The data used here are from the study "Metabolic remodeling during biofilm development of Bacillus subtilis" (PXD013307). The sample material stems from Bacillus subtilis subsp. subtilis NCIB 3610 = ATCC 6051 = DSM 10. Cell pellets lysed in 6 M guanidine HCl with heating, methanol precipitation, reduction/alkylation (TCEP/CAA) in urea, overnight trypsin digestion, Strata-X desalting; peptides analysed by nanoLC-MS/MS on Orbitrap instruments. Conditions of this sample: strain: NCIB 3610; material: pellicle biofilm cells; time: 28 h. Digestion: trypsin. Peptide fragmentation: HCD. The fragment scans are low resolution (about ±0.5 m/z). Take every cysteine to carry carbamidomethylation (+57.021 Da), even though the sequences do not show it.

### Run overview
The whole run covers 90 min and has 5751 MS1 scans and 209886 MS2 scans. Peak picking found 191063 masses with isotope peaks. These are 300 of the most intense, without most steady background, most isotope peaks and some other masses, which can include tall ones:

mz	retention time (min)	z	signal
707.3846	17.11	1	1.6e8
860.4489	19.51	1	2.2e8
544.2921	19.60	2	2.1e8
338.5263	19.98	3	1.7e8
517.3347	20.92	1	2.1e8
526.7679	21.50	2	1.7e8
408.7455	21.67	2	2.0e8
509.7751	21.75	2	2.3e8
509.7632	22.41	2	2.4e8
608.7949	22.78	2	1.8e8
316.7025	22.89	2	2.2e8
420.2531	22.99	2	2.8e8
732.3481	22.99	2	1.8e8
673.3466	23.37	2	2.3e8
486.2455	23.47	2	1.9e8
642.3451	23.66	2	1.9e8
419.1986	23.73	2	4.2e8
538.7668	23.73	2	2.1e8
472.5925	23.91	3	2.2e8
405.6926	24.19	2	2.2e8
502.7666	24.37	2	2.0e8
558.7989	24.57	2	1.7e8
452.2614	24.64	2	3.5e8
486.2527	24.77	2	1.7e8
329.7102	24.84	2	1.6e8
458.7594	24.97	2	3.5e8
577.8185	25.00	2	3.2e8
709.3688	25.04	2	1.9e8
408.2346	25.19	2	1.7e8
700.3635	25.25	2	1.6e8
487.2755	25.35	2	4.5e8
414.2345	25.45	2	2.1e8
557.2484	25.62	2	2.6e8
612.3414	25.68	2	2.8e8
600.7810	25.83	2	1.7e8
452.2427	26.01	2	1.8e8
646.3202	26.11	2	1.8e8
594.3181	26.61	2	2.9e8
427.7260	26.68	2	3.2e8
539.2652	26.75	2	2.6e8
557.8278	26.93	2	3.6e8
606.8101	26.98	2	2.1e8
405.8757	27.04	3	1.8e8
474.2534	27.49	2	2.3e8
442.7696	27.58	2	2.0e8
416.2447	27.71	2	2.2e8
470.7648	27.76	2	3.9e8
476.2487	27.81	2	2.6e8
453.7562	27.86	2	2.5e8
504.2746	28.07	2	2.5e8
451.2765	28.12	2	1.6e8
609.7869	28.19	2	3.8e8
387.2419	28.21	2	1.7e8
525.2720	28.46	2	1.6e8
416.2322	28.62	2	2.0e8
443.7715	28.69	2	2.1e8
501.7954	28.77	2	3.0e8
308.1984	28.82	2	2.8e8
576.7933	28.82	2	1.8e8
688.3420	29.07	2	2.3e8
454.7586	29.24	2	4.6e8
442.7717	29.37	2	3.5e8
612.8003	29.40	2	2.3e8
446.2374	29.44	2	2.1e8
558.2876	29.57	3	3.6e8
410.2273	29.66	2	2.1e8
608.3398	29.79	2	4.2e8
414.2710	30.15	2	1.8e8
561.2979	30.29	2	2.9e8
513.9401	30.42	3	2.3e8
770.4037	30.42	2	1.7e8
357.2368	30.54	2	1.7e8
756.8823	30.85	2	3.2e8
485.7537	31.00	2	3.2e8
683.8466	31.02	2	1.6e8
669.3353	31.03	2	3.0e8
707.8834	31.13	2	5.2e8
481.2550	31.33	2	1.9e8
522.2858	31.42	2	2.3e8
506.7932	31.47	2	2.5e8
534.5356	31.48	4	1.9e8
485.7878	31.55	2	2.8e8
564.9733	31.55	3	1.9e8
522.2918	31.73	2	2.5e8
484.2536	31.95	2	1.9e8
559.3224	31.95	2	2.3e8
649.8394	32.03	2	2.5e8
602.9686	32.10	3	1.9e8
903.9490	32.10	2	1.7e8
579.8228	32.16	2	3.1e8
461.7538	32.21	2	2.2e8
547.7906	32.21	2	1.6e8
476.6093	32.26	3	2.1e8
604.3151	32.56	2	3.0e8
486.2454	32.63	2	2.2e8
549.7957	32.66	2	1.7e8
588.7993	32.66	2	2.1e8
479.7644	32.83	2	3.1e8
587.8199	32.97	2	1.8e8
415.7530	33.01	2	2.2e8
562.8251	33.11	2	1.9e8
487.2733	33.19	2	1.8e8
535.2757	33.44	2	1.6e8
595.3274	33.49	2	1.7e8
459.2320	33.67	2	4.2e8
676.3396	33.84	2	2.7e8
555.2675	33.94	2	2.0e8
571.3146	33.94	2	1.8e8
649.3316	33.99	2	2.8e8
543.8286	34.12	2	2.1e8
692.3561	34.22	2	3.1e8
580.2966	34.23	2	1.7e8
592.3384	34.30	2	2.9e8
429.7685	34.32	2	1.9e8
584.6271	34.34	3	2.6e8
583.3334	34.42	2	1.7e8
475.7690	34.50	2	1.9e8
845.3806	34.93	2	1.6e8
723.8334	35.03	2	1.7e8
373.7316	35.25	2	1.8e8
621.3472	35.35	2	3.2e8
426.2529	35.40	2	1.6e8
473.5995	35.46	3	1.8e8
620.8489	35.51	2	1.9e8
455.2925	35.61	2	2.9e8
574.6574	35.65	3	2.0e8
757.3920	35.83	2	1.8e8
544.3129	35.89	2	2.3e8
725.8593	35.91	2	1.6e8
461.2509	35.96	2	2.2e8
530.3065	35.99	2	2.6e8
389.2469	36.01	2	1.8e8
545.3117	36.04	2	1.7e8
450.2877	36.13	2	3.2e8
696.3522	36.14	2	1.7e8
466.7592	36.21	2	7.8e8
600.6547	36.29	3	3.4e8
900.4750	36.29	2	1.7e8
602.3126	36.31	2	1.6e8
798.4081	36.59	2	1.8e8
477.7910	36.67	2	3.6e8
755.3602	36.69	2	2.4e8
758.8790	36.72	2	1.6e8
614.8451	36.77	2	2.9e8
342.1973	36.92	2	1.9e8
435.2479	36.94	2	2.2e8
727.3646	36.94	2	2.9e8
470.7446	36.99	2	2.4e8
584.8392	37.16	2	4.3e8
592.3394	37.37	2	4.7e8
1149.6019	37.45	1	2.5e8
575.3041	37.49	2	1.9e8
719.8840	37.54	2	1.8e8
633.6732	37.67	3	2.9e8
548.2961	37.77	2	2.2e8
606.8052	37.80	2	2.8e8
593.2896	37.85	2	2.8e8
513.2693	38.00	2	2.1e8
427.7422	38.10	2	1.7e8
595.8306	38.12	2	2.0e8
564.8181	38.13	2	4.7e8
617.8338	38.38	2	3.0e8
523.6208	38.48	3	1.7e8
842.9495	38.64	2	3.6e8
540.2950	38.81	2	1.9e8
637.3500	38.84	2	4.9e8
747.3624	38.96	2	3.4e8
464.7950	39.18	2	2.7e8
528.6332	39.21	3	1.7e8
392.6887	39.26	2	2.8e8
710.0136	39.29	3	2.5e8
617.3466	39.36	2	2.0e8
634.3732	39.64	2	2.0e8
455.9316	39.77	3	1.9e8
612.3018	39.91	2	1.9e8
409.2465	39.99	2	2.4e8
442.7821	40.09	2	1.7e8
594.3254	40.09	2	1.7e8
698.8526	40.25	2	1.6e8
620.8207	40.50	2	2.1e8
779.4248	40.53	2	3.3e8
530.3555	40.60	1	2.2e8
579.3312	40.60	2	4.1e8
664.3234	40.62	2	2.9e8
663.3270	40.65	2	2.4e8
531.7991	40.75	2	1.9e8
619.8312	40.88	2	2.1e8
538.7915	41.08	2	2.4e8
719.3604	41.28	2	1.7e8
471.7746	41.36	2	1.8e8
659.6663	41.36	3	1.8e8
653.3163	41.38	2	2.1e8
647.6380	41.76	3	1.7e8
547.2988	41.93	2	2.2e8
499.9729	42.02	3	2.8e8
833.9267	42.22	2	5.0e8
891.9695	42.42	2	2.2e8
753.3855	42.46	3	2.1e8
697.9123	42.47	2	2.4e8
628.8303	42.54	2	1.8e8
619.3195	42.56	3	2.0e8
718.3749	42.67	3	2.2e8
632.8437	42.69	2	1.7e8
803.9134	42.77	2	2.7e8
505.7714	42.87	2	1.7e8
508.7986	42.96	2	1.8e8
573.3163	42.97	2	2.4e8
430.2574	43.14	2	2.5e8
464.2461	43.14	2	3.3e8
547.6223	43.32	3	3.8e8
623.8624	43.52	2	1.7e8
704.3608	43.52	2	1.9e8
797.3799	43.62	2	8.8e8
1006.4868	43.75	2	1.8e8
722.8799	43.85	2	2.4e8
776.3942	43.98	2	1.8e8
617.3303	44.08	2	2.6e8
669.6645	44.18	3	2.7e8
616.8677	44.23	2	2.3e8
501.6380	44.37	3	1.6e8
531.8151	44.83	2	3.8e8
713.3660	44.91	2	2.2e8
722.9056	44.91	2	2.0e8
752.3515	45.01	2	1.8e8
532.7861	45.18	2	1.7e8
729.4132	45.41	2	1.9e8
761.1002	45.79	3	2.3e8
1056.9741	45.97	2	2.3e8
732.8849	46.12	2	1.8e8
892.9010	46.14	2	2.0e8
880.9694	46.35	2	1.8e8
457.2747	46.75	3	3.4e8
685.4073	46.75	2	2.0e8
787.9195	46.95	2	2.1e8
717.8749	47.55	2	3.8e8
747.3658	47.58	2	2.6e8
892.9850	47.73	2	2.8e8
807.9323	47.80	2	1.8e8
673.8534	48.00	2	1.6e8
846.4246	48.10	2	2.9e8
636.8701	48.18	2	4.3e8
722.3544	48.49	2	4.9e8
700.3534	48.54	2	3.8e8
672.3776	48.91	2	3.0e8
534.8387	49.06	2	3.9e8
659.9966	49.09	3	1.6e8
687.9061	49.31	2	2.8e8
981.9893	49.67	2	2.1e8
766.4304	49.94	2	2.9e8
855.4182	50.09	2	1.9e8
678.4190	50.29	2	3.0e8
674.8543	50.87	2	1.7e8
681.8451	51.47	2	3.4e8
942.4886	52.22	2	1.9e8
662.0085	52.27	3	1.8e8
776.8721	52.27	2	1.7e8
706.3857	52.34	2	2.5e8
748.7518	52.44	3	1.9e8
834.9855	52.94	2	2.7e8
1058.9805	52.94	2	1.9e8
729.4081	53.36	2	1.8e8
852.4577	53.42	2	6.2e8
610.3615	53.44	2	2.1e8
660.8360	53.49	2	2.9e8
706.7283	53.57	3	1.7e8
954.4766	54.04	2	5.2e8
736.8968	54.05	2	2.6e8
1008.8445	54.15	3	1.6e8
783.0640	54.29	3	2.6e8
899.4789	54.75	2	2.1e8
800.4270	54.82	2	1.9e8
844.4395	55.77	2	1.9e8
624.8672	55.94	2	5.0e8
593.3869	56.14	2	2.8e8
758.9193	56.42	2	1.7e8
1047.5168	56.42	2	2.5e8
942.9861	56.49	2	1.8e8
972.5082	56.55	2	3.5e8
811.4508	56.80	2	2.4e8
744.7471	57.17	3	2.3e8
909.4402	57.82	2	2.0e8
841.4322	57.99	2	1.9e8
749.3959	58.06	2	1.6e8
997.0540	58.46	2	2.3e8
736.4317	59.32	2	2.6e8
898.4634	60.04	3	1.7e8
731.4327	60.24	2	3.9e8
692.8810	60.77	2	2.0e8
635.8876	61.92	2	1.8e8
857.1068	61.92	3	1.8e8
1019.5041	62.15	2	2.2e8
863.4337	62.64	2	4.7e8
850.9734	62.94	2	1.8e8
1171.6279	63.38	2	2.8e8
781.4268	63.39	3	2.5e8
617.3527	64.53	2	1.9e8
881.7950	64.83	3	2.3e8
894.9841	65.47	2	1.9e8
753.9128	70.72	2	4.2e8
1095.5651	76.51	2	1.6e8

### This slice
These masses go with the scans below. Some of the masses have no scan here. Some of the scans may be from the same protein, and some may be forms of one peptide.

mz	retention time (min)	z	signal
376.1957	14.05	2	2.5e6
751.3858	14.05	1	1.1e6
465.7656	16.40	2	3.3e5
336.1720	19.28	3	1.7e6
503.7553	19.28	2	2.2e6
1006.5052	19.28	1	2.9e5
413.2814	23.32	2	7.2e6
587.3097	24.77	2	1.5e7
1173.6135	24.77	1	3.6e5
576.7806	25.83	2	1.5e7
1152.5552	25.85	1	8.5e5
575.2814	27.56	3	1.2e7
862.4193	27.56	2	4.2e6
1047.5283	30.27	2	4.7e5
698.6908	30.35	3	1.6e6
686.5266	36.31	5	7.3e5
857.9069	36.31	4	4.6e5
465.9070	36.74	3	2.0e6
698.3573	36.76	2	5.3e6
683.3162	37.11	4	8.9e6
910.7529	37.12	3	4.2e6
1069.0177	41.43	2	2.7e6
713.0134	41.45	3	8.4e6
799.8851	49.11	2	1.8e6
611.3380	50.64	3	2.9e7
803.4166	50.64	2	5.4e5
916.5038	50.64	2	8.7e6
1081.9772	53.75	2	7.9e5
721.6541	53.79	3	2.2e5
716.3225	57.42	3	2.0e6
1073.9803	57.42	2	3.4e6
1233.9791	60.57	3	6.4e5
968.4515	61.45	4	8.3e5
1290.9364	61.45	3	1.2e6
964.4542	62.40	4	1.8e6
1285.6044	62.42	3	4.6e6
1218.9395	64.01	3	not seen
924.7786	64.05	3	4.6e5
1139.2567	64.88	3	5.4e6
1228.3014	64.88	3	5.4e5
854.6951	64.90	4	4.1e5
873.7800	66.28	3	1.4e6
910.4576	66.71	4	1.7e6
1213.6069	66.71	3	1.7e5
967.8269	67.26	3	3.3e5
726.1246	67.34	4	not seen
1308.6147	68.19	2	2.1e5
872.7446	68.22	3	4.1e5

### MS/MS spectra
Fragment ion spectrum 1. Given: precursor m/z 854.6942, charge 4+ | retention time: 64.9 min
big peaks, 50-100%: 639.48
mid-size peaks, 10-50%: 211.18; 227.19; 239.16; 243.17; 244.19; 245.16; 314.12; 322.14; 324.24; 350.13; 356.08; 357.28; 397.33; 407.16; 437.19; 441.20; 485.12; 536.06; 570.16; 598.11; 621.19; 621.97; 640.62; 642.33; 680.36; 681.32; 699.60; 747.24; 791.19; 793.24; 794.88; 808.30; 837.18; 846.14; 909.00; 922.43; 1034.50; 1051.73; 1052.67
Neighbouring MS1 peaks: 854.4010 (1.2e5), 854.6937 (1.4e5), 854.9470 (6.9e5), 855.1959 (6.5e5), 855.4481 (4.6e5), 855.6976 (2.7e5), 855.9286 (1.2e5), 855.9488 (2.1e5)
Ranked matches:
1. YWGEPIPVIHWEDGTSTAVPEEELPLILPK [0.90]
Assignments: y11++ at 639.48, y2 at 244.19, y6 at 680.36, b2 at 350.13, y3 at 357.28, a2 at 322.14, b4 at 536.06, b3 at 407.16, y6 iso1 at 681.32, y9 at 1051.73, y7++ at 397.33

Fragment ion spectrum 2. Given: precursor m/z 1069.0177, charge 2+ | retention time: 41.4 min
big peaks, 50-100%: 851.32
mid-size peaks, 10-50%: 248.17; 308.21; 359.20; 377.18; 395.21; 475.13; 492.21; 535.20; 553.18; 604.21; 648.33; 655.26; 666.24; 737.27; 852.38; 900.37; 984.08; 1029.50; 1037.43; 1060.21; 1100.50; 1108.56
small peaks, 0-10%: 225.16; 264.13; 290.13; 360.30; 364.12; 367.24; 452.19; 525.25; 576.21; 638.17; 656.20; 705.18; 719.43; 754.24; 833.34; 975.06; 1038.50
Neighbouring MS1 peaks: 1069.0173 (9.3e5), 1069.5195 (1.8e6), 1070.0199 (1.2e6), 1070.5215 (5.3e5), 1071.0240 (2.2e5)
Ranked matches:
1. LGHSGTIAYEAWPVYDETK [0.99]
Assignments: y7 at 851.32, y5 at 655.26, b3 at 308.21, b6-H2O at 535.20, b6 at 553.18, b11 at 1100.50, y4 at 492.21, y2 at 248.17, b8 or y6-NH3 at 737.27, b7-H2O at 648.33, y7 iso1 at 852.38, y8 at 1037.43, b7 at 666.24, b4 at 395.21, prec-H2O++ at 1060.21, y3-H2O at 359.20, y3 or b4-H2O at 377.18, y9 at 1108.56, y4-NH3 at 475.13, b10 at 1029.50, y17++ at 984.08, b9 at 900.37, b8-H2O at 719.43, b5 at 452.19, y7-H2O at 833.34, y8 iso1 at 1038.50, b3-H2O at 290.13, a6 at 525.25, y6 at 754.24, a4 at 367.24, y5 iso1 at 656.20, y17-H2O++ at 975.06

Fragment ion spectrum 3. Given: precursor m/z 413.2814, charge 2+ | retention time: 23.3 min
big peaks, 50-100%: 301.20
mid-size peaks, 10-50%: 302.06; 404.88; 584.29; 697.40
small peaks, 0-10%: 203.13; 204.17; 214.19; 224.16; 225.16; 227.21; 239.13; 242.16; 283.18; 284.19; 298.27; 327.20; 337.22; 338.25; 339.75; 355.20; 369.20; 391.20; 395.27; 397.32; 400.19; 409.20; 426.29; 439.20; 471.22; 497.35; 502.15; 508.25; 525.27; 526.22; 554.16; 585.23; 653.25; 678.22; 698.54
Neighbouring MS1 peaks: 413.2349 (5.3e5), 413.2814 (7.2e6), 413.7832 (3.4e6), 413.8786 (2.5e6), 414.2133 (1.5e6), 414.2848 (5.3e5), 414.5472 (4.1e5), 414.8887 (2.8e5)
Ranked matches:
1. KIIAVPGK [0.99]
Assignments: y3 at 301.20, y6 at 584.29, y7 at 697.40, y2 at 204.17, y4 at 400.19, y5 at 471.22, b5 at 525.27, y3-H2O at 283.18, y6 iso1 at 585.23, b2-NH3 at 225.16, b2 at 242.16, b2-H2O at 224.16, a5 at 497.35, b4-NH3 at 409.20, b3-NH3 at 338.25, b3 at 355.20, a2 at 214.19, b4 at 426.29, b3-H2O at 337.22, a3 at 327.20, b5-NH3 at 508.25, y7 iso1 at 698.54, b5 iso1 at 526.22

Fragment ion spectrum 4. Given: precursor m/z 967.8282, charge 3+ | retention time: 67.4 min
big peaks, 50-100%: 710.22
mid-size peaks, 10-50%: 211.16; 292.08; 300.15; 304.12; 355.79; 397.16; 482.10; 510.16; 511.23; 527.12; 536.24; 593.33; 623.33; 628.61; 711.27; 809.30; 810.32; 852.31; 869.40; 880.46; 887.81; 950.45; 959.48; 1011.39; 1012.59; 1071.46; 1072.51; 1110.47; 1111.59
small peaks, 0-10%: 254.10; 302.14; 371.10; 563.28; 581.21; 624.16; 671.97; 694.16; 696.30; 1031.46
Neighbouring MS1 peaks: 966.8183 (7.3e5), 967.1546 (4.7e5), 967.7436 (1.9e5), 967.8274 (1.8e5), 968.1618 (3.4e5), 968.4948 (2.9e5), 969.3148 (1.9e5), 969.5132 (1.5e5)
Ranked matches:
1. LPIWIADYVLASYGTGAVMAVPGHDER [0.90]
Assignments: y6 at 710.22, y6 iso1 at 711.27, y9 at 1011.39, y8 at 880.46, y2 at 304.12, y7 at 809.30, b9 at 1071.46, b2 at 211.16, y6++ at 355.79, b9 iso1 at 1072.51, b4 at 510.16, y10 at 1110.47, y7 iso1 at 810.32, y10 iso1 at 1111.59, b5 at 623.33, b12++ at 671.97

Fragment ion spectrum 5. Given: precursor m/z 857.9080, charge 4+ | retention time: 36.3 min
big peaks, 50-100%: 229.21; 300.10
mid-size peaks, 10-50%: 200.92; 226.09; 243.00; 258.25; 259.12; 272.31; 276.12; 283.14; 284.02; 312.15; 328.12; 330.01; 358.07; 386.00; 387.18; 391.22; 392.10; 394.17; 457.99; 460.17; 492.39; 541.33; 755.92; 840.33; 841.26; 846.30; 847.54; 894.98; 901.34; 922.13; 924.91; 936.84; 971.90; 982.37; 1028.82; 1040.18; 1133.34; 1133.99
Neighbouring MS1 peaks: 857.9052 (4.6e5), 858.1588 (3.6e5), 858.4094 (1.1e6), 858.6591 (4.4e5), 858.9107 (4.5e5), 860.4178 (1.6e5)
Ranked matches:
1. GGNVEEAAYTGDGEHVNSDFLNGLHKQEAIEK [0.90]
Assignments: b3 at 229.21, y2 at 276.12, y25+++ at 924.91, y24+++ at 901.34, y20+++ at 755.92, b4 at 328.12, y16++ at 922.13, y18++ at 1040.18, y4 at 460.17, y8 at 982.37, y20++ at 1133.34, y17++ at 971.90

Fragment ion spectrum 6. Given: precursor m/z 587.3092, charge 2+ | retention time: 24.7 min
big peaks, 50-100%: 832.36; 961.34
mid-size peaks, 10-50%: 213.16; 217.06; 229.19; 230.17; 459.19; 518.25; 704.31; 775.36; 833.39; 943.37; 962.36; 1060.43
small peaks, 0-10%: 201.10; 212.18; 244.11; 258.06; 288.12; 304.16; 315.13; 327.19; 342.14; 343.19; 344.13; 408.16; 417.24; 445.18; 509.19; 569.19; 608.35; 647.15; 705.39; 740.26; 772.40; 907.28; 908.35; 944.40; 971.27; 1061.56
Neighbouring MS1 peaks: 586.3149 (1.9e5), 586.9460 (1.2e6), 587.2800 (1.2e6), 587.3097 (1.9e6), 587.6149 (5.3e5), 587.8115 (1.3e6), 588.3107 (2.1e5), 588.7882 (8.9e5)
Ranked matches:
1. IVEGAGETLER [0.99]
Assignments: y9 at 961.34, y8 at 832.36, y9 iso1 at 962.36, b2 at 213.16, y6 at 704.31, y4 at 518.25, y8 iso1 at 833.39, y10 at 1060.43, y7 at 775.36, y9-H2O at 943.37, b8-NH3 at 740.26, y6-H2O++ or y6-NH3++ at 344.13, y2 at 304.16, b6-H2O at 509.19, y6 iso1 at 705.39, y3 at 417.24, y5-H2O++ at 315.13, b3 at 342.14, y5 at 647.15, y10 iso1 at 1061.56

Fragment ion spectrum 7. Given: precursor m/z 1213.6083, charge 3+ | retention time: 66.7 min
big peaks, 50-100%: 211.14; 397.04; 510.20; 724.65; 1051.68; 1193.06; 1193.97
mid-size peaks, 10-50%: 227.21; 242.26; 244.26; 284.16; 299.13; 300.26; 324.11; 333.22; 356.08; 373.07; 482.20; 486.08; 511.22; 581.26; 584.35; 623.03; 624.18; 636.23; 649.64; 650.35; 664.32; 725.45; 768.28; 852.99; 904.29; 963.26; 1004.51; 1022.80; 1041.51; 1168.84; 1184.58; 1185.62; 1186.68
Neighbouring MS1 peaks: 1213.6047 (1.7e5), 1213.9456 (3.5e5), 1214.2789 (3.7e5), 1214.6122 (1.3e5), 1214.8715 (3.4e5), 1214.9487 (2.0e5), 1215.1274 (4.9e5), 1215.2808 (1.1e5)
Against scan 4, this peptide measures about 737.34 Da heavier. Recurring here: scan 4's b2 and b4. Moved by the same mass: scan 4's y2 to 1041.51 (y8 here).
Ranked matches:
1. LPIWIADYVLASYGTGAVMAVPGHDERDFEFAK [0.60]
2. none of these [0.40]
Assignments: b4 at 510.20, b2 at 211.14, b3 at 324.11, y8 at 1041.51, b10 at 1184.58

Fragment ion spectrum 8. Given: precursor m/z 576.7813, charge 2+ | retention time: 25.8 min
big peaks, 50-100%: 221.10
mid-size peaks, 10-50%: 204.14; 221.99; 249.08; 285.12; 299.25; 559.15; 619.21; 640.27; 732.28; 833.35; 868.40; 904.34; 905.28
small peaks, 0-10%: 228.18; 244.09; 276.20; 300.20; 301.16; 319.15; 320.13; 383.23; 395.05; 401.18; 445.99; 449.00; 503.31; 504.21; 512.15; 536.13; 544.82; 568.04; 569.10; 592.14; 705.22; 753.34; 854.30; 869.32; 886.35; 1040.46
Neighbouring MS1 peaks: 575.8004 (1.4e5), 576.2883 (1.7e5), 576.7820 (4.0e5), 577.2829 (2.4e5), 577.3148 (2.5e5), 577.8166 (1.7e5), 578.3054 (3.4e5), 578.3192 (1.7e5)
Ranked matches:
1. TFATLDNNEK [0.99]
Assignments: a2 at 221.10, b2 at 249.08, y8 at 904.34, y7 at 833.35, y5 at 619.21, y6 at 732.28, y8 iso1 at 905.28, b3 at 320.13, y5-H2O++ at 301.16, y4 at 504.21, y8-H2O at 886.35, y2 at 276.20

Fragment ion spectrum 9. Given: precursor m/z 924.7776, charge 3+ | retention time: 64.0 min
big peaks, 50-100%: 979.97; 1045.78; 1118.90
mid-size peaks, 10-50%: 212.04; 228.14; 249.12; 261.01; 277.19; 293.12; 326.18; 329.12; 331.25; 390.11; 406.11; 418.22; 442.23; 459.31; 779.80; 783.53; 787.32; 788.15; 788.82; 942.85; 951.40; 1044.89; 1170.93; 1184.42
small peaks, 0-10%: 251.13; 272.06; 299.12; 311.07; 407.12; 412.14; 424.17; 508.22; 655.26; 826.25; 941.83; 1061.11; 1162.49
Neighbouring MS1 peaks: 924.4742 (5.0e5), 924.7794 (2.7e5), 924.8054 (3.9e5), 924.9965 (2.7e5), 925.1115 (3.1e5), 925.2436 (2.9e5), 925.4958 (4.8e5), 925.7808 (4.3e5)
Ranked matches:
1. LYEMFMGPLDASIAWSESGLDGARR [0.90]
Assignments: y19++ at 979.97, y21++ at 1118.90, y22++ at 1184.42, y18++ or b8-H2O at 951.40, a2 at 249.12, b2 at 277.19, y4 at 459.31, y20++ at 1044.89, b3 at 406.11, y15++ at 788.82, y2 at 331.25, a6 at 787.32, y4-NH3 at 442.23

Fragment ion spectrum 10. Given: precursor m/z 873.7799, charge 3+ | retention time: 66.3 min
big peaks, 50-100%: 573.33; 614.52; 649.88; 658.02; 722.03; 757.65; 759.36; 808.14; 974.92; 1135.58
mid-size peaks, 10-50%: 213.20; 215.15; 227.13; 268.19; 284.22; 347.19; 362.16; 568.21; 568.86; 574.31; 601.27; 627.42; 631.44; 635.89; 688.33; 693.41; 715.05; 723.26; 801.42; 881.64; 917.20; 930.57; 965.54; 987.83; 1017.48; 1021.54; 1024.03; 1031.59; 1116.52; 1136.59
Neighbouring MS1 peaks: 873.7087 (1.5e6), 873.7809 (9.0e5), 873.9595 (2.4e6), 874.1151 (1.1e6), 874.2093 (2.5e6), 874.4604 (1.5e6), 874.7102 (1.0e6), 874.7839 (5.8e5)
Ranked matches:
1. ITAYADRLLEDLEELDWPESIK [0.90]
Assignments: y5 at 573.33, b14-H2O++ at 808.14, y6 at 759.36, b2 at 215.15, b12++ at 688.33, b17++ at 1024.03, b11++ at 631.44, b3-H2O at 268.19, y3 at 347.19, y5 iso1 at 574.31, y9 at 1116.52, b9 at 1017.48

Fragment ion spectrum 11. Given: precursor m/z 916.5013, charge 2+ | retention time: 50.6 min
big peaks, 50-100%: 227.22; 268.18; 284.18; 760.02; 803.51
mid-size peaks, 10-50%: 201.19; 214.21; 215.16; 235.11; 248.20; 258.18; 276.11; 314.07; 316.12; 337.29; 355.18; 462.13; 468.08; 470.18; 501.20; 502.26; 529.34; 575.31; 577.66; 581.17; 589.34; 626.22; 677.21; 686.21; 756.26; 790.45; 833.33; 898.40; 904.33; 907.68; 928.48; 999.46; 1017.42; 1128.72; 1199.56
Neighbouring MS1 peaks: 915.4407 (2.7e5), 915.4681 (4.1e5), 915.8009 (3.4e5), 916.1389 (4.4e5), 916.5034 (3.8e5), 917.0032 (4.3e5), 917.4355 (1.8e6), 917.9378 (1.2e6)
Ranked matches:
1. LLSPVAPHLAEELWEK [0.99]
Assignments: y13++ at 760.02, y14++ at 803.51, b2 at 227.22, b11 at 1128.72, y7 at 904.33, b10 at 999.46, y2 at 276.11, y9++ at 577.66, b3 at 314.07, y4 at 575.31, b9 at 928.48, y10++ at 626.22, y6 at 833.33, y8 at 1017.42, y3 at 462.13, prec-H2O++ at 907.68, y5-H2O or b13++ at 686.21, b6 at 581.17

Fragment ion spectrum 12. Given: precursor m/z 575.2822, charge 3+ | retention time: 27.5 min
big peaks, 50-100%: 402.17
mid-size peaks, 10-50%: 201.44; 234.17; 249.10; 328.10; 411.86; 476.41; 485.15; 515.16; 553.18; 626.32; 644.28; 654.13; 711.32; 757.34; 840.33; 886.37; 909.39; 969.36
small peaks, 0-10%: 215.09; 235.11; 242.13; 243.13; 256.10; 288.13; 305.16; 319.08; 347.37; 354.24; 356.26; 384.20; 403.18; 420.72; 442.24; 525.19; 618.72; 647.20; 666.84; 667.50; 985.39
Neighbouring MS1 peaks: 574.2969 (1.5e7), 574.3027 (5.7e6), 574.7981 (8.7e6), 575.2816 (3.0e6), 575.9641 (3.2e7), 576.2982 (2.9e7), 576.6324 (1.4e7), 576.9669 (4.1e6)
Ranked matches:
1. YIDPHNPDQLASPEK [0.90]
Assignments: y6 at 644.28, a2 at 249.10, b5 at 626.32, y4-H2O at 442.24, y11++ at 618.72, y12++ at 666.84, y3-NH3 at 356.26

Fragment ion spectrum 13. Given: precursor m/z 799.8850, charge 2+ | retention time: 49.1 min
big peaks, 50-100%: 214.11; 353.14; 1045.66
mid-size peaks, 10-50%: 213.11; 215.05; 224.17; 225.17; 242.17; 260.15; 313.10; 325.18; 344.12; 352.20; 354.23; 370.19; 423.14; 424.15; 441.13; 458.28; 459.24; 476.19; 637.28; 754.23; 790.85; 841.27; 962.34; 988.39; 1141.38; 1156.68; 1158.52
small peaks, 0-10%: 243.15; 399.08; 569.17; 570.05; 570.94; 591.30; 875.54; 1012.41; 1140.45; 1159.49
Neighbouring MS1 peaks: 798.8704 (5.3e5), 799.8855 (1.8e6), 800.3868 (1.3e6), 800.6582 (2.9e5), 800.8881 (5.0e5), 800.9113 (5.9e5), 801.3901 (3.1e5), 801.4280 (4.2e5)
Ranked matches:
1. QIQALGFSYDWDR [0.99]
Assignments: y8 at 1045.66, b3-NH3 at 353.14, a2 at 214.11, y3 at 476.19, b4-NH3 at 424.15, y9 at 1158.52, prec-H2O++ at 790.85, b3-H2O at 352.20, b2 at 242.17, y6 at 841.27, b2-H2O at 224.17, b3 at 370.19, b3-NH3 iso1 at 354.23, b4-H2O at 423.14, y7 at 988.39, y9-NH3 at 1141.38, y5 at 754.23, b4 at 441.13, y9-H2O++ at 570.94, y9 iso1 at 1159.49, y9-H2O at 1140.45, y4 at 591.30

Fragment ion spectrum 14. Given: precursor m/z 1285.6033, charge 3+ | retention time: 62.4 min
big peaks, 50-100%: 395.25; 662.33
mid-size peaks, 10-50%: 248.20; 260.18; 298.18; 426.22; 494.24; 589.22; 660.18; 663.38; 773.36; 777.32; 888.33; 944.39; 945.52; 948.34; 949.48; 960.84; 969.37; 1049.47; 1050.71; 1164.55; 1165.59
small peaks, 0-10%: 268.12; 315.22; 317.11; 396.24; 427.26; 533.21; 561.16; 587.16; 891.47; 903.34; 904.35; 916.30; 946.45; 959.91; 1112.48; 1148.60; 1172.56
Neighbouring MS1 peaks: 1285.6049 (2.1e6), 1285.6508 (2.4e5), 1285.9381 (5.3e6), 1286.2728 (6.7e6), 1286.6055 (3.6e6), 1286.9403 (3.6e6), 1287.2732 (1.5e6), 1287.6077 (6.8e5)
Ranked matches:
1. MQGYDVLHPMGWDAFGLPAEQYALDTGNDPAVFTK [0.90]
Assignments: y6 at 662.33, y3 at 395.25, y11 at 1164.55, y18++ at 969.37, b5++ at 298.18, y10 at 1049.47, b8 at 944.39, y6 iso1 at 663.38, y9 at 948.34, y2 at 248.20, y11 iso1 at 1165.59, y4 at 494.24, y9 iso1 at 949.48, b8 iso1 at 945.52, b2 at 260.18, y7 at 777.32, y8 at 891.47, y3 iso1 at 396.24, b3 at 317.11, a8 at 916.30, b16++ at 903.34

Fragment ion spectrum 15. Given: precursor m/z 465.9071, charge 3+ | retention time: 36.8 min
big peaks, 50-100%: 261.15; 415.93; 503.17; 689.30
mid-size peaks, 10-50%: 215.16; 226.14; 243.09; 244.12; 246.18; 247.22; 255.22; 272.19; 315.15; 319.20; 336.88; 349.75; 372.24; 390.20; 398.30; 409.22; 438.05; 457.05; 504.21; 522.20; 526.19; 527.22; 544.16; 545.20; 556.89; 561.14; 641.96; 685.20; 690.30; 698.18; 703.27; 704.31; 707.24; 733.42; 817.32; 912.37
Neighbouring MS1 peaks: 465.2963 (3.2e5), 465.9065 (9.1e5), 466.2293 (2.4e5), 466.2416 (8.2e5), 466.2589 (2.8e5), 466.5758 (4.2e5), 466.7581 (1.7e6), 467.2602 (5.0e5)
Ranked matches:
1. KWQTYWLENK [0.99]
Assignments: y5 at 689.30, y4 at 503.17, y2 at 261.15, b4 at 544.16, b4-H2O at 526.19, y3 at 390.20, y5 iso1 at 690.30, b5 at 707.24, y2-NH3 at 244.12, b2 at 315.15, y4 iso1 at 504.21, y2-H2O at 243.09, b4 iso1 at 545.20

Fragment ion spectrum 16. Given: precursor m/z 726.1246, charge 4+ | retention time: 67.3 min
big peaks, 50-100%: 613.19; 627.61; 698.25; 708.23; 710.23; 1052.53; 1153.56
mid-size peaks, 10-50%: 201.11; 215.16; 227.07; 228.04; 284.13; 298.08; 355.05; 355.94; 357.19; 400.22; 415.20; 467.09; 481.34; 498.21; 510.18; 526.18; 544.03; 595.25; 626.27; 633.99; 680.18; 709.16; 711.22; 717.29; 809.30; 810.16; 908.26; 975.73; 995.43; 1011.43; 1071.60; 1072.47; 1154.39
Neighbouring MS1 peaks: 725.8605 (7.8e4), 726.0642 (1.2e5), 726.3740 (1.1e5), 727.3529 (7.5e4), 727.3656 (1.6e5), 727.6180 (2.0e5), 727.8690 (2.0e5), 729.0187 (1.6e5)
The same neutral mass as scan 4, at another charge and at about the same time. Shared peaks include scan 4's b4, b9, y6, y7 and y9.
Ranked matches:
1. LPIWIADYVLASYGTGAVMAVPGHDER [0.60]
2. none of these [0.40]
Assignments: y6 at 710.23, y5 at 613.19, y7 at 809.30, y9 at 1011.43, b9 at 1071.60, y6 iso1 at 711.22, b4 at 510.18, y7 iso1 at 810.16

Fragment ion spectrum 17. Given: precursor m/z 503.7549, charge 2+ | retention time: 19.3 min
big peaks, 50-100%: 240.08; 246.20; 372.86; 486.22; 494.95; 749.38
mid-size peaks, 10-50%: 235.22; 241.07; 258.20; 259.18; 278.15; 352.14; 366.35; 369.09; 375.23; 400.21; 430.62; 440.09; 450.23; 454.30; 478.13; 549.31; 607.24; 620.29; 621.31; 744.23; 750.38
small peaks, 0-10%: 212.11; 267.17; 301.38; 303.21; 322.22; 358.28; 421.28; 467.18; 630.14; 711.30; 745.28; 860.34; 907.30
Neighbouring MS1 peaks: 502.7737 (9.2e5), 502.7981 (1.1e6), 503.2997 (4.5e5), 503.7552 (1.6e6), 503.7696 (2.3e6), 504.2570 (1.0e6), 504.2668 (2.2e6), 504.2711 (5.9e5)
Ranked matches:
1. VYHETVMK [0.99]
Assignments: prec-H2O++ at 494.95, y6++ at 372.86, y4++ at 240.08, y7++ at 454.30, y6 at 744.23, a2 at 235.22, y5 at 607.24, y2 at 278.15, y4 at 478.13, b3 at 400.21, y7 at 907.30, b5 at 630.14, b6-H2O at 711.30, y6 iso1 at 745.28, b7 at 860.34

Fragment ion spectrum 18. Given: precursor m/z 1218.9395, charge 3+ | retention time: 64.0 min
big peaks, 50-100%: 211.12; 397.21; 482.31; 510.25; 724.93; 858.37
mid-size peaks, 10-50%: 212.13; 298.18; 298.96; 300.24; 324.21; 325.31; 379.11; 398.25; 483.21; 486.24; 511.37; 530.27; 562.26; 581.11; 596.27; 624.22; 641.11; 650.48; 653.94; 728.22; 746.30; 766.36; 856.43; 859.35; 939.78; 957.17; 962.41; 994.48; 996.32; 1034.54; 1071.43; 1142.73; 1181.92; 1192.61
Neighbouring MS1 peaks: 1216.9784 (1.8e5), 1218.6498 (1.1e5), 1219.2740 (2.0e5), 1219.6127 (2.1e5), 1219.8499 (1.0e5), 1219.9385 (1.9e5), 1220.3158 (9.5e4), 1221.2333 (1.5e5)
Against scan 4, this peptide measures about 753.33 Da heavier. The peaks in common include scan 4's b2, b4 and b9.
Ranked matches:
1. LPIWIADYVLASYGTGAVM(+15.99)AVPGHDERDFEFAK [0.60]
2. none of these [0.40]
Assignments: b4 at 510.25, b2 at 211.12, b3 at 324.21, b9 at 1071.43, y18++ at 996.32, b23++ at 1181.92, b4 iso1 at 511.37, y6++ at 379.11, y5 at 641.11

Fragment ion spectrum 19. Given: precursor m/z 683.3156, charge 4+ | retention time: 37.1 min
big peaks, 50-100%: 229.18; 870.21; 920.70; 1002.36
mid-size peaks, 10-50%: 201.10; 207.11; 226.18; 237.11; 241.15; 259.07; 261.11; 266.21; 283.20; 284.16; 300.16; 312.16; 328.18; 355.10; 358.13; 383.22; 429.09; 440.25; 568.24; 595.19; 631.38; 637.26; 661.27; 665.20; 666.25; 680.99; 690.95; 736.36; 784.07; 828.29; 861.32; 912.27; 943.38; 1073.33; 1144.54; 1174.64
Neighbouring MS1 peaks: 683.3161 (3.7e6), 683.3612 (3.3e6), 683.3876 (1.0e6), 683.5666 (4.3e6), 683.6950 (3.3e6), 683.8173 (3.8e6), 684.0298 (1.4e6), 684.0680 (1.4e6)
Compared with scan 5, this peptide measures about 698.37 Da lighter. Recurring here: that scan's b4. Moved by the same mass, divided by the ion's charge: that scan's y8 to 284.16 (y2 here), y18++ to 690.95 (y12++ here), y20++ to 784.07 (y14++ here).
Ranked matches:
1. GGNVEEAAYTGDGEHVNSDFLNGLHK [0.99]
Assignments: y17++ at 920.70, b3 or b5++ at 229.18, y16++ at 870.21, y18++ at 1002.36, a4 at 300.16, y2 at 284.16, y14++ at 784.07, y5 or b6-H2O at 568.24, y10 at 1144.54, a3 at 201.10, b4 at 328.18, y2-H2O at 266.21, y12++ at 690.95, b5-NH3 at 440.25

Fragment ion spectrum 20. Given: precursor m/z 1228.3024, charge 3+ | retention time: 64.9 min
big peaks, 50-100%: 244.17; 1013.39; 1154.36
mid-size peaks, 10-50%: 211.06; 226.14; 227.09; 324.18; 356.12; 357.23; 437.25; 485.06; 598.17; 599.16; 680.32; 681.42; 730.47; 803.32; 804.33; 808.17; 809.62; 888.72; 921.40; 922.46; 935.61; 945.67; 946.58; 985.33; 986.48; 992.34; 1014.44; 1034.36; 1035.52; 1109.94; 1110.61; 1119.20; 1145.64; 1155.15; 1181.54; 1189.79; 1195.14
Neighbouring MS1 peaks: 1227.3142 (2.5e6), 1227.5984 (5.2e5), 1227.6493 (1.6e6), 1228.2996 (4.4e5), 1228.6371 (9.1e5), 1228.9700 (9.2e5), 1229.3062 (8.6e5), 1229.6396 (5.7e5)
Against scan 1, this peptide measures about 267.14 Da heavier. Shared peaks include scan 1's y2, y3 and y6. Moved by the same mass: that scan's b4 to 803.32 (b6 here).
Ranked matches:
1. (-17.03)-QRYWGEPIPVIHWEDGTSTAVPEEELPLILPK [0.90]
Assignments: y2 at 244.17, b20++ at 1154.36, b8 at 1013.39, b8 iso1 at 1014.44, y3 at 357.23, y6 at 680.32, b15++ at 945.67, b12++ at 730.47, a10 or y21++ at 1181.54, b6 at 803.32, y17-H2O++ at 888.72, b24+++ at 921.40, y6 iso1 at 681.42, b6 iso1 at 804.33, y2-NH3 at 227.09, b27+++ at 1034.36, y2-H2O at 226.14, b9 at 1110.61

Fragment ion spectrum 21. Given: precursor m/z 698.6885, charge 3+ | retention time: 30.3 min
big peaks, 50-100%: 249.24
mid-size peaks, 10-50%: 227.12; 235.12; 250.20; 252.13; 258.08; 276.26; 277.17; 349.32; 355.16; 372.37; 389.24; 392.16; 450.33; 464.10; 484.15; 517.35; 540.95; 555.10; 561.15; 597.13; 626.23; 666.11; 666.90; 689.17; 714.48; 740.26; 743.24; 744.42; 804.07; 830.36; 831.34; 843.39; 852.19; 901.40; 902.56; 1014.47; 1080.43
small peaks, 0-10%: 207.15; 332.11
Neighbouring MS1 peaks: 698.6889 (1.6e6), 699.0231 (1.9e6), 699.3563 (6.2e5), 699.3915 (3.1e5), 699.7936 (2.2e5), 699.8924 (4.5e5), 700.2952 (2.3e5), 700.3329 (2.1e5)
Compared with scan 12, the neutral mass is about 370.22 Da heavier. The peaks in common include that scan's b5. Shifted by that mass, divided by the ion's charge: scan 12's y6 to 1014.47 (y9 here), y12++ to 852.19 (y15++ here).
Ranked matches:
1. YIDPHNPDQLASPEKLEK [0.99]
Assignments: a2 at 249.24, y7 at 830.36, y6 at 743.24, y8 at 901.40, y6++ at 372.37, y15++ at 852.19, b2 at 277.17, b5 at 626.23, y4 at 517.35, b6 at 740.26, b10++ at 597.13, y7 iso1 at 831.34, y3 at 389.24, y6 iso1 at 744.42, b9 at 1080.43, y2-H2O at 258.08, y8 iso1 at 902.56, b3 at 392.16, y9 at 1014.47, y2 at 276.26, b9++ at 540.95

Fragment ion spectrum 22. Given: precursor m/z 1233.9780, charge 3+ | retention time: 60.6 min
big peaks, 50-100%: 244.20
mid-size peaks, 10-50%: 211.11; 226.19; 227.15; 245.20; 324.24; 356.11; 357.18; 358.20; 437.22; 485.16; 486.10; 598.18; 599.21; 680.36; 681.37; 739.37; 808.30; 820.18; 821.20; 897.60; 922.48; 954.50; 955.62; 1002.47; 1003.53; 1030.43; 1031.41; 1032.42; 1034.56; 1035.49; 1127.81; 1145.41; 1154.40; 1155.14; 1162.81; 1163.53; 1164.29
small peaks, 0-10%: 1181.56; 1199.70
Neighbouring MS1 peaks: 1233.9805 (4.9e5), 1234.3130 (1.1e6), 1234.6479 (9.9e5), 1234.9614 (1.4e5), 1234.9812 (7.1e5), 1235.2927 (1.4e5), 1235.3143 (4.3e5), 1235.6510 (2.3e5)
Against scan 20, this peptide measures about 17.03 Da heavier. Shared peaks include that scan's y2, y3 and y6. Shifted by that mass, divided by the ion's charge: scan 20's b6 to 820.18, b8 to 1030.43, b20++ to 1162.81.
Ranked matches:
1. QRYWGEPIPVIHWEDGTSTAVPEEELPLILPK [0.90]
Assignments: y2 at 244.20, y3 at 357.18, b8 at 1030.43, y10-NH3 at 1163.53, y6 at 680.36, b20++ at 1162.81, y2-H2O at 226.19, b6 at 820.18, y8 at 922.48, y17++ at 897.60, a8 at 1002.47, y3 iso1 at 358.20, y9-NH3 at 1034.56, y21++ at 1181.56

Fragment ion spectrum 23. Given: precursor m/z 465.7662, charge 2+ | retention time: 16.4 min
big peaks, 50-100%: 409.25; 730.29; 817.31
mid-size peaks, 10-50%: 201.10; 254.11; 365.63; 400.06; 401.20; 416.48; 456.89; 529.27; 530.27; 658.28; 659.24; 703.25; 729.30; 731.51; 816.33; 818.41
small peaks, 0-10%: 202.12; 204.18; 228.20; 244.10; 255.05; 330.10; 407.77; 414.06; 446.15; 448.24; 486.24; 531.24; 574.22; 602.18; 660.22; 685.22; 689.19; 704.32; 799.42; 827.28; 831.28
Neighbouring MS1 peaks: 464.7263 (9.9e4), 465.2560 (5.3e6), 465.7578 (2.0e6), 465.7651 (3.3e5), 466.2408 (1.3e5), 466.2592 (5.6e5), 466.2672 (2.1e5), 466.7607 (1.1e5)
Ranked matches:
1. VKEQLEGK [0.90]
Assignments: y6 at 703.25, y7++ at 416.48, prec-H2O++ at 456.89, y2 at 204.18, y5 at 574.22, y6 iso1 at 704.32, y7 at 831.28, b2 at 228.20, y6-H2O at 685.22, y4 at 446.15

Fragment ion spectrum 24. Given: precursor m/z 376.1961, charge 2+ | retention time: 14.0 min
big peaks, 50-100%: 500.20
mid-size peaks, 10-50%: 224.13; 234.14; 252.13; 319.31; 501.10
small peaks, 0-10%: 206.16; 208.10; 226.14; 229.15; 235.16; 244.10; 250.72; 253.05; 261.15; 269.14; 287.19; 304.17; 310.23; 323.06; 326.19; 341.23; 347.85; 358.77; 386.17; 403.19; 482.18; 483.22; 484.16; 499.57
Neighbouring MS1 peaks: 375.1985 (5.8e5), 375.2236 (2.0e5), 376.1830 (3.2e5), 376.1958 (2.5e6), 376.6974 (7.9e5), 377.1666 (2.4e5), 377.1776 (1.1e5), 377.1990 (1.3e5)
Ranked matches:
1. GGHPVER [0.99]
Assignments: y4 at 500.20, b3 at 252.13, y4 iso1 at 501.10, b3-H2O at 234.14, y5++ at 319.31, a3 at 224.13, y4-NH3 at 483.22, y4++ at 250.72, y3 at 403.19, y2-NH3 at 287.19, y2 at 304.17, y4-NH3 iso1 at 484.16

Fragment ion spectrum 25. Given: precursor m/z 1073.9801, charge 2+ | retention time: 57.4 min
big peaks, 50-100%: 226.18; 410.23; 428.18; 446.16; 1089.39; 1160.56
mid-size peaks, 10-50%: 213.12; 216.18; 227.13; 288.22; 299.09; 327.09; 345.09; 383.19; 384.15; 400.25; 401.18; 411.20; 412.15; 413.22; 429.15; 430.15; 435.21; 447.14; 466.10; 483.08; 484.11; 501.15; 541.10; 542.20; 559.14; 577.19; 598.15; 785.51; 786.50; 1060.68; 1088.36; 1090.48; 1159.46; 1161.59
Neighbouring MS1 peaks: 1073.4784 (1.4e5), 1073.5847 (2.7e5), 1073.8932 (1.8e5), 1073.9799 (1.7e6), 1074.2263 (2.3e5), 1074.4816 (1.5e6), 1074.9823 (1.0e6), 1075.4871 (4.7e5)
Ranked matches:
1. ETNTMPQWAGSCWYFLR [0.99]
Assignments: b4-H2O at 428.18, b4 at 446.16, y9 at 1159.46, y8 at 1088.36, b4-H2O iso1 at 429.15, b3-H2O at 327.09, y3 at 435.21, b5-H2O at 559.14, y4 at 598.15, b4 iso1 at 447.14, y2 at 288.22, b2-H2O at 213.12, b5 at 577.19, b3 at 345.09

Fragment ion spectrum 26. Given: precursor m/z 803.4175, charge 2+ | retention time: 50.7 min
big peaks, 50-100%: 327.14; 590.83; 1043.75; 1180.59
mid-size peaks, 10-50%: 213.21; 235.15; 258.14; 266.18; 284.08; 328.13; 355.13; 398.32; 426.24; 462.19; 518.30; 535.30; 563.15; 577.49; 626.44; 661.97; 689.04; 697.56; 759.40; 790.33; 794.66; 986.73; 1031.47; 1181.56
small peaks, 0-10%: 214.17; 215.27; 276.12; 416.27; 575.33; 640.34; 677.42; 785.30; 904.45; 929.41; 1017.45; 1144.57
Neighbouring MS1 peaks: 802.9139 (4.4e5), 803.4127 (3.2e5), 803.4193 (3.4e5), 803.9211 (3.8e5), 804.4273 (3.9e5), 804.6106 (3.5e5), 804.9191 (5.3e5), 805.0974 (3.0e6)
Compared with scan 11, the neutral mass is about 226.17 Da lighter. The two peak together, so the shorter may have broken off the longer in the ion source. Recurring here: that scan's y2, y3, y4, y7, y8 and y10++. Shifted by that mass: that scan's b6 to 355.13 (b4 here).
Ranked matches:
1. SPVAPHLAEELWEK [0.99]
Assignments: a4 at 327.14, b3 at 284.08, b3-H2O at 266.18, b4 at 355.13, y10++ at 626.44, y2-H2O at 258.14, y3 at 462.19, prec-H2O++ at 794.66, y11++ at 661.97, b10 at 1031.47, y2 at 276.12, y8 at 1017.45, y7 at 904.45, b11 at 1144.57, y4 at 575.33

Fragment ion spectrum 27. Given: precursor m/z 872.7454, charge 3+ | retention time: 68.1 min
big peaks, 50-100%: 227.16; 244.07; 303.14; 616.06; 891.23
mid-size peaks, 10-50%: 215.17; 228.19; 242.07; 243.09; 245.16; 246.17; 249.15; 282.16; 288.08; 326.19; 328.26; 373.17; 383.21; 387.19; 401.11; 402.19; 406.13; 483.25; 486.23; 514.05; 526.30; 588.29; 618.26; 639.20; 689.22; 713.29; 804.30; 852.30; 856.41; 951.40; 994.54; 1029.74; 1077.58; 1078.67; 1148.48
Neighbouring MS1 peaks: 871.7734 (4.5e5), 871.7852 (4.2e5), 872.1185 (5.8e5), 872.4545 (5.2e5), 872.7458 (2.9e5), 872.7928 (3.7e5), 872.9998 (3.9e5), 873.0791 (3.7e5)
Ranked matches:
1. LYEMFMGPLDASIAWSESGLDGAR [0.90]
Assignments: y3 at 303.14, y11 at 1148.48, y10 at 1077.58, y6 at 588.29, y10 iso1 at 1078.67, y2 at 246.17, b8-H2O at 951.40, y8 at 804.30, a2 at 249.15, b3 at 406.13

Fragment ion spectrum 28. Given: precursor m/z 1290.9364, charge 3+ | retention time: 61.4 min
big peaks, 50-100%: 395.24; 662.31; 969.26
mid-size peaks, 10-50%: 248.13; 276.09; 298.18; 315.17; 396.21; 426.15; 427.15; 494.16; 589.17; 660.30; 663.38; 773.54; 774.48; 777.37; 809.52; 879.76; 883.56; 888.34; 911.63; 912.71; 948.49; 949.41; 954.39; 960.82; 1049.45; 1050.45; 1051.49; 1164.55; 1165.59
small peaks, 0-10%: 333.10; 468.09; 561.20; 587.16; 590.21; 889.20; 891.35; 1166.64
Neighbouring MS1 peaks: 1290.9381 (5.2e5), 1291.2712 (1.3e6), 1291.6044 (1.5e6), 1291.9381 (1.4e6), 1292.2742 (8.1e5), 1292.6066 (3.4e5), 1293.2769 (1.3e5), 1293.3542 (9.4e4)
Relative to scan 14, this peptide measures about 16.00 Da heavier. The peaks in common include that scan's y4, y6, y7, y8, y9, y10, y11 and y18++. Moved by the same mass: scan 14's b2 to 276.09, b3 to 333.10.
Ranked matches:
1. M(+15.99)QGYDVLHPMGWDAFGLPAEQYALDTGNDPAVFTK [0.98]
Assignments: y6 at 662.31, y3 at 395.24, y18++ at 969.26, y6 iso1 at 663.38, y11 at 1164.55, y11 iso1 at 1165.59, y2 or a2 at 248.13, y10 at 1049.45, b2 at 276.09, b16++ or y17-H2O++ at 911.63, y9 at 948.49, y7 at 777.37, y3 iso1 at 396.21, y9 iso1 at 949.41, y4 at 494.16, b14++ at 809.52, b3-H2O at 315.17, y8 at 891.35, a4 at 468.09, b3 at 333.10

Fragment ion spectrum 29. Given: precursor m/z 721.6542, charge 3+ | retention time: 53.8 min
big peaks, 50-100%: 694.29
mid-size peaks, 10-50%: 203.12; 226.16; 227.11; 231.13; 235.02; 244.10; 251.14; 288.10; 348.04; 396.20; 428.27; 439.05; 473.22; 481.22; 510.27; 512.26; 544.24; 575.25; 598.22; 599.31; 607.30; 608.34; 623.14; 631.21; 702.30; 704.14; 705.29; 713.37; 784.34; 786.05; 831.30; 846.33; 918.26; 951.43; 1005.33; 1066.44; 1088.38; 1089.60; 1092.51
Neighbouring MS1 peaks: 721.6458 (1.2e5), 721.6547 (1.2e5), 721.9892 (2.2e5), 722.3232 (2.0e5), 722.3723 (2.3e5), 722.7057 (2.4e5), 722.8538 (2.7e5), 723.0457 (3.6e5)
Relative to scan 25, this peptide measures about 16.00 Da heavier. Shared peaks include that scan's y2, y4 and y8.
Ranked matches:
1. ETNTM(+15.99)PQWAGSCWYFLR [0.90]
Assignments: y2 at 288.10, b2 at 231.13, y8 at 1088.38, a2 at 203.12, y12++ at 786.05, y5 at 784.34, y4 at 598.22

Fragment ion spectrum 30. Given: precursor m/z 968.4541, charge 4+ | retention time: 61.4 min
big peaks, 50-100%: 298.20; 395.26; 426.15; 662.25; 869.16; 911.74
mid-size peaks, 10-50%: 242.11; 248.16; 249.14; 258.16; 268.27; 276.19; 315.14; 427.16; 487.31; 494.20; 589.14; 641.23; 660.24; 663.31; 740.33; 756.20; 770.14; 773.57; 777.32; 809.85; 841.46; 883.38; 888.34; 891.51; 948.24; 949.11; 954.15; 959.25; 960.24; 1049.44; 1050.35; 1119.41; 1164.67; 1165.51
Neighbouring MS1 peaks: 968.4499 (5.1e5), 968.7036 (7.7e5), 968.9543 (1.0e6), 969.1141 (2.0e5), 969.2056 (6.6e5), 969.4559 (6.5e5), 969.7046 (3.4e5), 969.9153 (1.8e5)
Same neutral mass as scan 28, in a different charge state and at about the same time. The peaks in common include scan 28's y3, y4, y6, y7, y8, y9, y10 and y11.
Ranked matches:
1. M(+15.99)QGYDVLHPMGWDAFGLPAEQYALDTGNDPAVFTK [0.85]
2. none of these [0.15]
Assignments: y6 at 662.25, y3 at 395.26, y2 at 248.16, y11 at 1164.67, b2 at 276.19, y10 at 1049.44, y14++ at 756.20, b8 at 960.24, y6 iso1 at 663.31, y11 iso1 at 1165.51, y4 at 494.20, y10 iso1 at 1050.35, y9 at 948.24, b2-H2O at 258.16, y8 at 891.51, y7 at 777.32

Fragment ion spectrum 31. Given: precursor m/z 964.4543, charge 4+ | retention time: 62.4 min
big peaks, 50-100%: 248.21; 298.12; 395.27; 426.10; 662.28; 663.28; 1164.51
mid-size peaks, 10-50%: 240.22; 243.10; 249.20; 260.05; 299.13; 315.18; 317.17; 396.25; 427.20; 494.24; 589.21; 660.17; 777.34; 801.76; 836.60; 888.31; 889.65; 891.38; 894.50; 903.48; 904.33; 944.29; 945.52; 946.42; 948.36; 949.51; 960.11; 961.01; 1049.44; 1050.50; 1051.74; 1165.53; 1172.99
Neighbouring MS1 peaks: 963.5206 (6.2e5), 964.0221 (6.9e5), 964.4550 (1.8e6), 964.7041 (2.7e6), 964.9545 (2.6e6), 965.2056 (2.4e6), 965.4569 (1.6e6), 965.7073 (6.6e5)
The same neutral mass as scan 14, in a different charge state and at about the same time. The peaks in common include that scan's y3, y4, y6, y7, y8, y9, y10 and y11.
Ranked matches:
1. MQGYDVLHPMGWDAFGLPAEQYALDTGNDPAVFTK [0.90]
Assignments: y6 at 662.28, y3 at 395.27, y2 at 248.21, y11 at 1164.51, y9 at 948.36, y11 iso1 at 1165.53, b2 at 260.05, y10 at 1049.44, b16++ at 903.48, y3 iso1 at 396.25, b21++ at 1172.99, y9 iso1 at 949.51, y8 at 891.38, y10 iso1 at 1050.50, b8 at 944.29, y4 at 494.24, y7 at 777.34, b3 at 317.17, b14++ at 801.76, b2-NH3 at 243.10

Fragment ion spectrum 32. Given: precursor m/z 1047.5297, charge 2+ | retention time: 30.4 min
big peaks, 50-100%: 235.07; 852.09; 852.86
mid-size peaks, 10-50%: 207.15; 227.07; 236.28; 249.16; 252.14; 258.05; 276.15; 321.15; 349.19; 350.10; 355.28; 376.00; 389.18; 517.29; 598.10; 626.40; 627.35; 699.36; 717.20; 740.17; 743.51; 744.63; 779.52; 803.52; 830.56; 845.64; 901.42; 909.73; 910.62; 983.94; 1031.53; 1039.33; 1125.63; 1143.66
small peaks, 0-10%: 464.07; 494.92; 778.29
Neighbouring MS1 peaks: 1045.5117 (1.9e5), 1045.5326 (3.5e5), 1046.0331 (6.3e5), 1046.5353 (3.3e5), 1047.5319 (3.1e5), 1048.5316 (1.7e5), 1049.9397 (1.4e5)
Same neutral mass as scan 21, in a different charge state and at about the same time. Recurring here: that scan's b6, y2, y3, y4, y6, y7, y8 and y15++.
Ranked matches:
1. YIDPHNPDQLASPEKLEK [0.99]
Assignments: y15++ at 852.09, y6 at 743.51, b6 at 740.17, y3 at 389.18, y8 at 901.42, y14++ at 803.52, y7 at 830.56, a2 at 249.16, b5 at 626.40, y16++ at 909.73, y6 iso1 at 744.63, y4 at 517.29, y2 at 276.15, y10-NH3 at 1125.63

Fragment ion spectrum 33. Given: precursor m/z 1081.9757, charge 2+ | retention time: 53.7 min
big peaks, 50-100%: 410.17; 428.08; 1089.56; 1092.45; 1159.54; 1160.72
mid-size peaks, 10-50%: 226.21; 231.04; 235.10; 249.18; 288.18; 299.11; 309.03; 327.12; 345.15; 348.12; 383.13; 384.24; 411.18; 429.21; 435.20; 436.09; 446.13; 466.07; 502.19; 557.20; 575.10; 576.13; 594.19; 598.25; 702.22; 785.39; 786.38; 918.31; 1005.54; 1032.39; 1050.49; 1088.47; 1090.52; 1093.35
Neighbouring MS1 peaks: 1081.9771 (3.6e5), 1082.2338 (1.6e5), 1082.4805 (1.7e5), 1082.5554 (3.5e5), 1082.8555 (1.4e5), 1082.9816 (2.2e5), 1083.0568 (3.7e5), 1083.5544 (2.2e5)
Same neutral mass as scan 29, at another charge and at about the same time. Recurring here: scan 29's b2, y2, y4 and y8.
Ranked matches:
1. ETNTM(+15.99)PQWAGSCWYFLR [0.99]
Assignments: y9 at 1159.54, b4-H2O at 428.08, y8 at 1088.47, b3-H2O at 327.12, y3 at 435.20, b4 at 446.13, b5-H2O at 575.10, b3 at 345.15, y4 at 598.25, y2 at 288.18, b2 at 231.04

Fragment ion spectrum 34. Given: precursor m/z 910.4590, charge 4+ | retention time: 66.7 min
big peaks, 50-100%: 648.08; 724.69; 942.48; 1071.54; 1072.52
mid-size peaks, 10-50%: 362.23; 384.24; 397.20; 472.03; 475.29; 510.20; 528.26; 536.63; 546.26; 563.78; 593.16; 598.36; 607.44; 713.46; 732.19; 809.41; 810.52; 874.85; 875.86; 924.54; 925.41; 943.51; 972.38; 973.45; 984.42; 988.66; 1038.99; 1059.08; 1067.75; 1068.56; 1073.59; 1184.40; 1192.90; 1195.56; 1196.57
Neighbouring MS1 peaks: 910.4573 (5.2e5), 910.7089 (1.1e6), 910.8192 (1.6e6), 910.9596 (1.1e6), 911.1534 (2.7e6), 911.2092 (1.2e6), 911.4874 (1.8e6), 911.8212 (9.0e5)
Ranked matches:
1. LPIWIADYVLASYGTGAVMAVPGHDERDFEFAK [0.90]
Assignments: b9 at 1071.54, b9 iso1 at 1072.52, y20++ at 1067.75, y18++ at 988.66, y15++ at 874.85, b7 at 809.41, y16++ at 924.54, b8 at 972.38, y22++ at 1192.90, b8 iso1 at 973.45, b4 at 510.20, b10 or y22-NH3++ at 1184.40, y19++ at 1038.99

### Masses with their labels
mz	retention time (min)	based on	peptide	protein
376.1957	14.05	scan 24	GGHPVER	leuS
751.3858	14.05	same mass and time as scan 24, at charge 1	GGHPVER	leuS
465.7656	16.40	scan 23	VKEQLEGK	leuS
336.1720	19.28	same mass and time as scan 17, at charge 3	VYHETVMK	leuS
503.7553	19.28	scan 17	VYHETVMK	leuS
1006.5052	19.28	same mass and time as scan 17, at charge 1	VYHETVMK	leuS
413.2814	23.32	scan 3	KIIAVPGK	leuS
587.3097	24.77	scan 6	IVEGAGETLER	leuS
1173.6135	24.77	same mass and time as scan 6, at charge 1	IVEGAGETLER	leuS
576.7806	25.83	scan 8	TFATLDNNEK	leuS
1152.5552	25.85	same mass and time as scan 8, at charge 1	TFATLDNNEK	leuS
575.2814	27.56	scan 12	YIDPHNPDQLASPEK	leuS
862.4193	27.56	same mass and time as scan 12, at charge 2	YIDPHNPDQLASPEK	leuS
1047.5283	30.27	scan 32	YIDPHNPDQLASPEKLEK	leuS
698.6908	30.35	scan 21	YIDPHNPDQLASPEKLEK	leuS
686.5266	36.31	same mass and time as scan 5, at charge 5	GGNVEEAAYTGDGEHVNSDFLNGLHKQEAIEK	leuS
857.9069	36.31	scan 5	GGNVEEAAYTGDGEHVNSDFLNGLHKQEAIEK	leuS
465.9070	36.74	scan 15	KWQTYWLENK	leuS
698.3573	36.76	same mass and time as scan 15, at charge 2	KWQTYWLENK	leuS
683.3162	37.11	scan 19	GGNVEEAAYTGDGEHVNSDFLNGLHK	leuS
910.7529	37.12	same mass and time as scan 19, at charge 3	GGNVEEAAYTGDGEHVNSDFLNGLHK	leuS
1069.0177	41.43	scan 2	LGHSGTIAYEAWPVYDETK	leuS
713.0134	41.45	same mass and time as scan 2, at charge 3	LGHSGTIAYEAWPVYDETK	leuS
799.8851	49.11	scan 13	QIQALGFSYDWDR	leuS
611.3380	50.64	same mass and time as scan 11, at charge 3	LLSPVAPHLAEELWEK	leuS
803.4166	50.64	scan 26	SPVAPHLAEELWEK	leuS
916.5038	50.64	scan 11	LLSPVAPHLAEELWEK	leuS
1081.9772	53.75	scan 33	ETNTM(+15.99)PQWAGSCWYFLR	leuS
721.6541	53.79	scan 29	ETNTM(+15.99)PQWAGSCWYFLR	leuS
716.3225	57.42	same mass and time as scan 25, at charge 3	ETNTMPQWAGSCWYFLR	leuS
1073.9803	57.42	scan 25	ETNTMPQWAGSCWYFLR	leuS
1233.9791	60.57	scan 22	QRYWGEPIPVIHWEDGTSTAVPEEELPLILPK	leuS
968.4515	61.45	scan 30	M(+15.99)QGYDVLHPMGWDAFGLPAEQYALDTGNDPAVFTK	leuS
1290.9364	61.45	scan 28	M(+15.99)QGYDVLHPMGWDAFGLPAEQYALDTGNDPAVFTK	leuS
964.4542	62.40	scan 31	MQGYDVLHPMGWDAFGLPAEQYALDTGNDPAVFTK	leuS
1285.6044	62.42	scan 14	MQGYDVLHPMGWDAFGLPAEQYALDTGNDPAVFTK	leuS
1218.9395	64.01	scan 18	LPIWIADYVLASYGTGAVM(+15.99)AVPGHDERDFEFAK (uncertain)	leuS, if the peptide is right
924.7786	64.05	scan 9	LYEMFMGPLDASIAWSESGLDGARR	leuS
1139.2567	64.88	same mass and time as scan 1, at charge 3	YWGEPIPVIHWEDGTSTAVPEEELPLILPK	leuS
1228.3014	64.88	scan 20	(-17.03)-QRYWGEPIPVIHWEDGTSTAVPEEELPLILPK	leuS
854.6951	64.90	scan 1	YWGEPIPVIHWEDGTSTAVPEEELPLILPK	leuS
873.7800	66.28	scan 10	ITAYADRLLEDLEELDWPESIK	leuS
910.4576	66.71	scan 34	LPIWIADYVLASYGTGAVMAVPGHDERDFEFAK	leuS
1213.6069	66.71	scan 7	LPIWIADYVLASYGTGAVMAVPGHDERDFEFAK (uncertain)	leuS, if the peptide is right
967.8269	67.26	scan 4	LPIWIADYVLASYGTGAVMAVPGHDER	leuS
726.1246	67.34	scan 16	LPIWIADYVLASYGTGAVMAVPGHDER (uncertain)	leuS, if the peptide is right
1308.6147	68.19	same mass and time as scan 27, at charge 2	LYEMFMGPLDASIAWSESGLDGAR	leuS
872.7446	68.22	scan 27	LYEMFMGPLDASIAWSESGLDGAR	leuS

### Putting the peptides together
- Scans 1, 2, 3, 4, 5, 6, 8, 9, 10, 11, 12, 13, 14, 15, 17, 19, 20, 21, 22, 23, 24, 25, 26, 27, 28, 29, 30, 31, 32, 33 and 34: 24 peptides of Leucine--tRNA ligase (leuS, P36430). These scans cover residues 11-30, 67-101, 110-122, 178-184, 194-215, 318-350, 362-393, 420-451, 486-520, 601-625, 645-663, 704-738, 779-786 and 790-797 of its 804 residues. Scans 7, 16 and 18 may belong here too.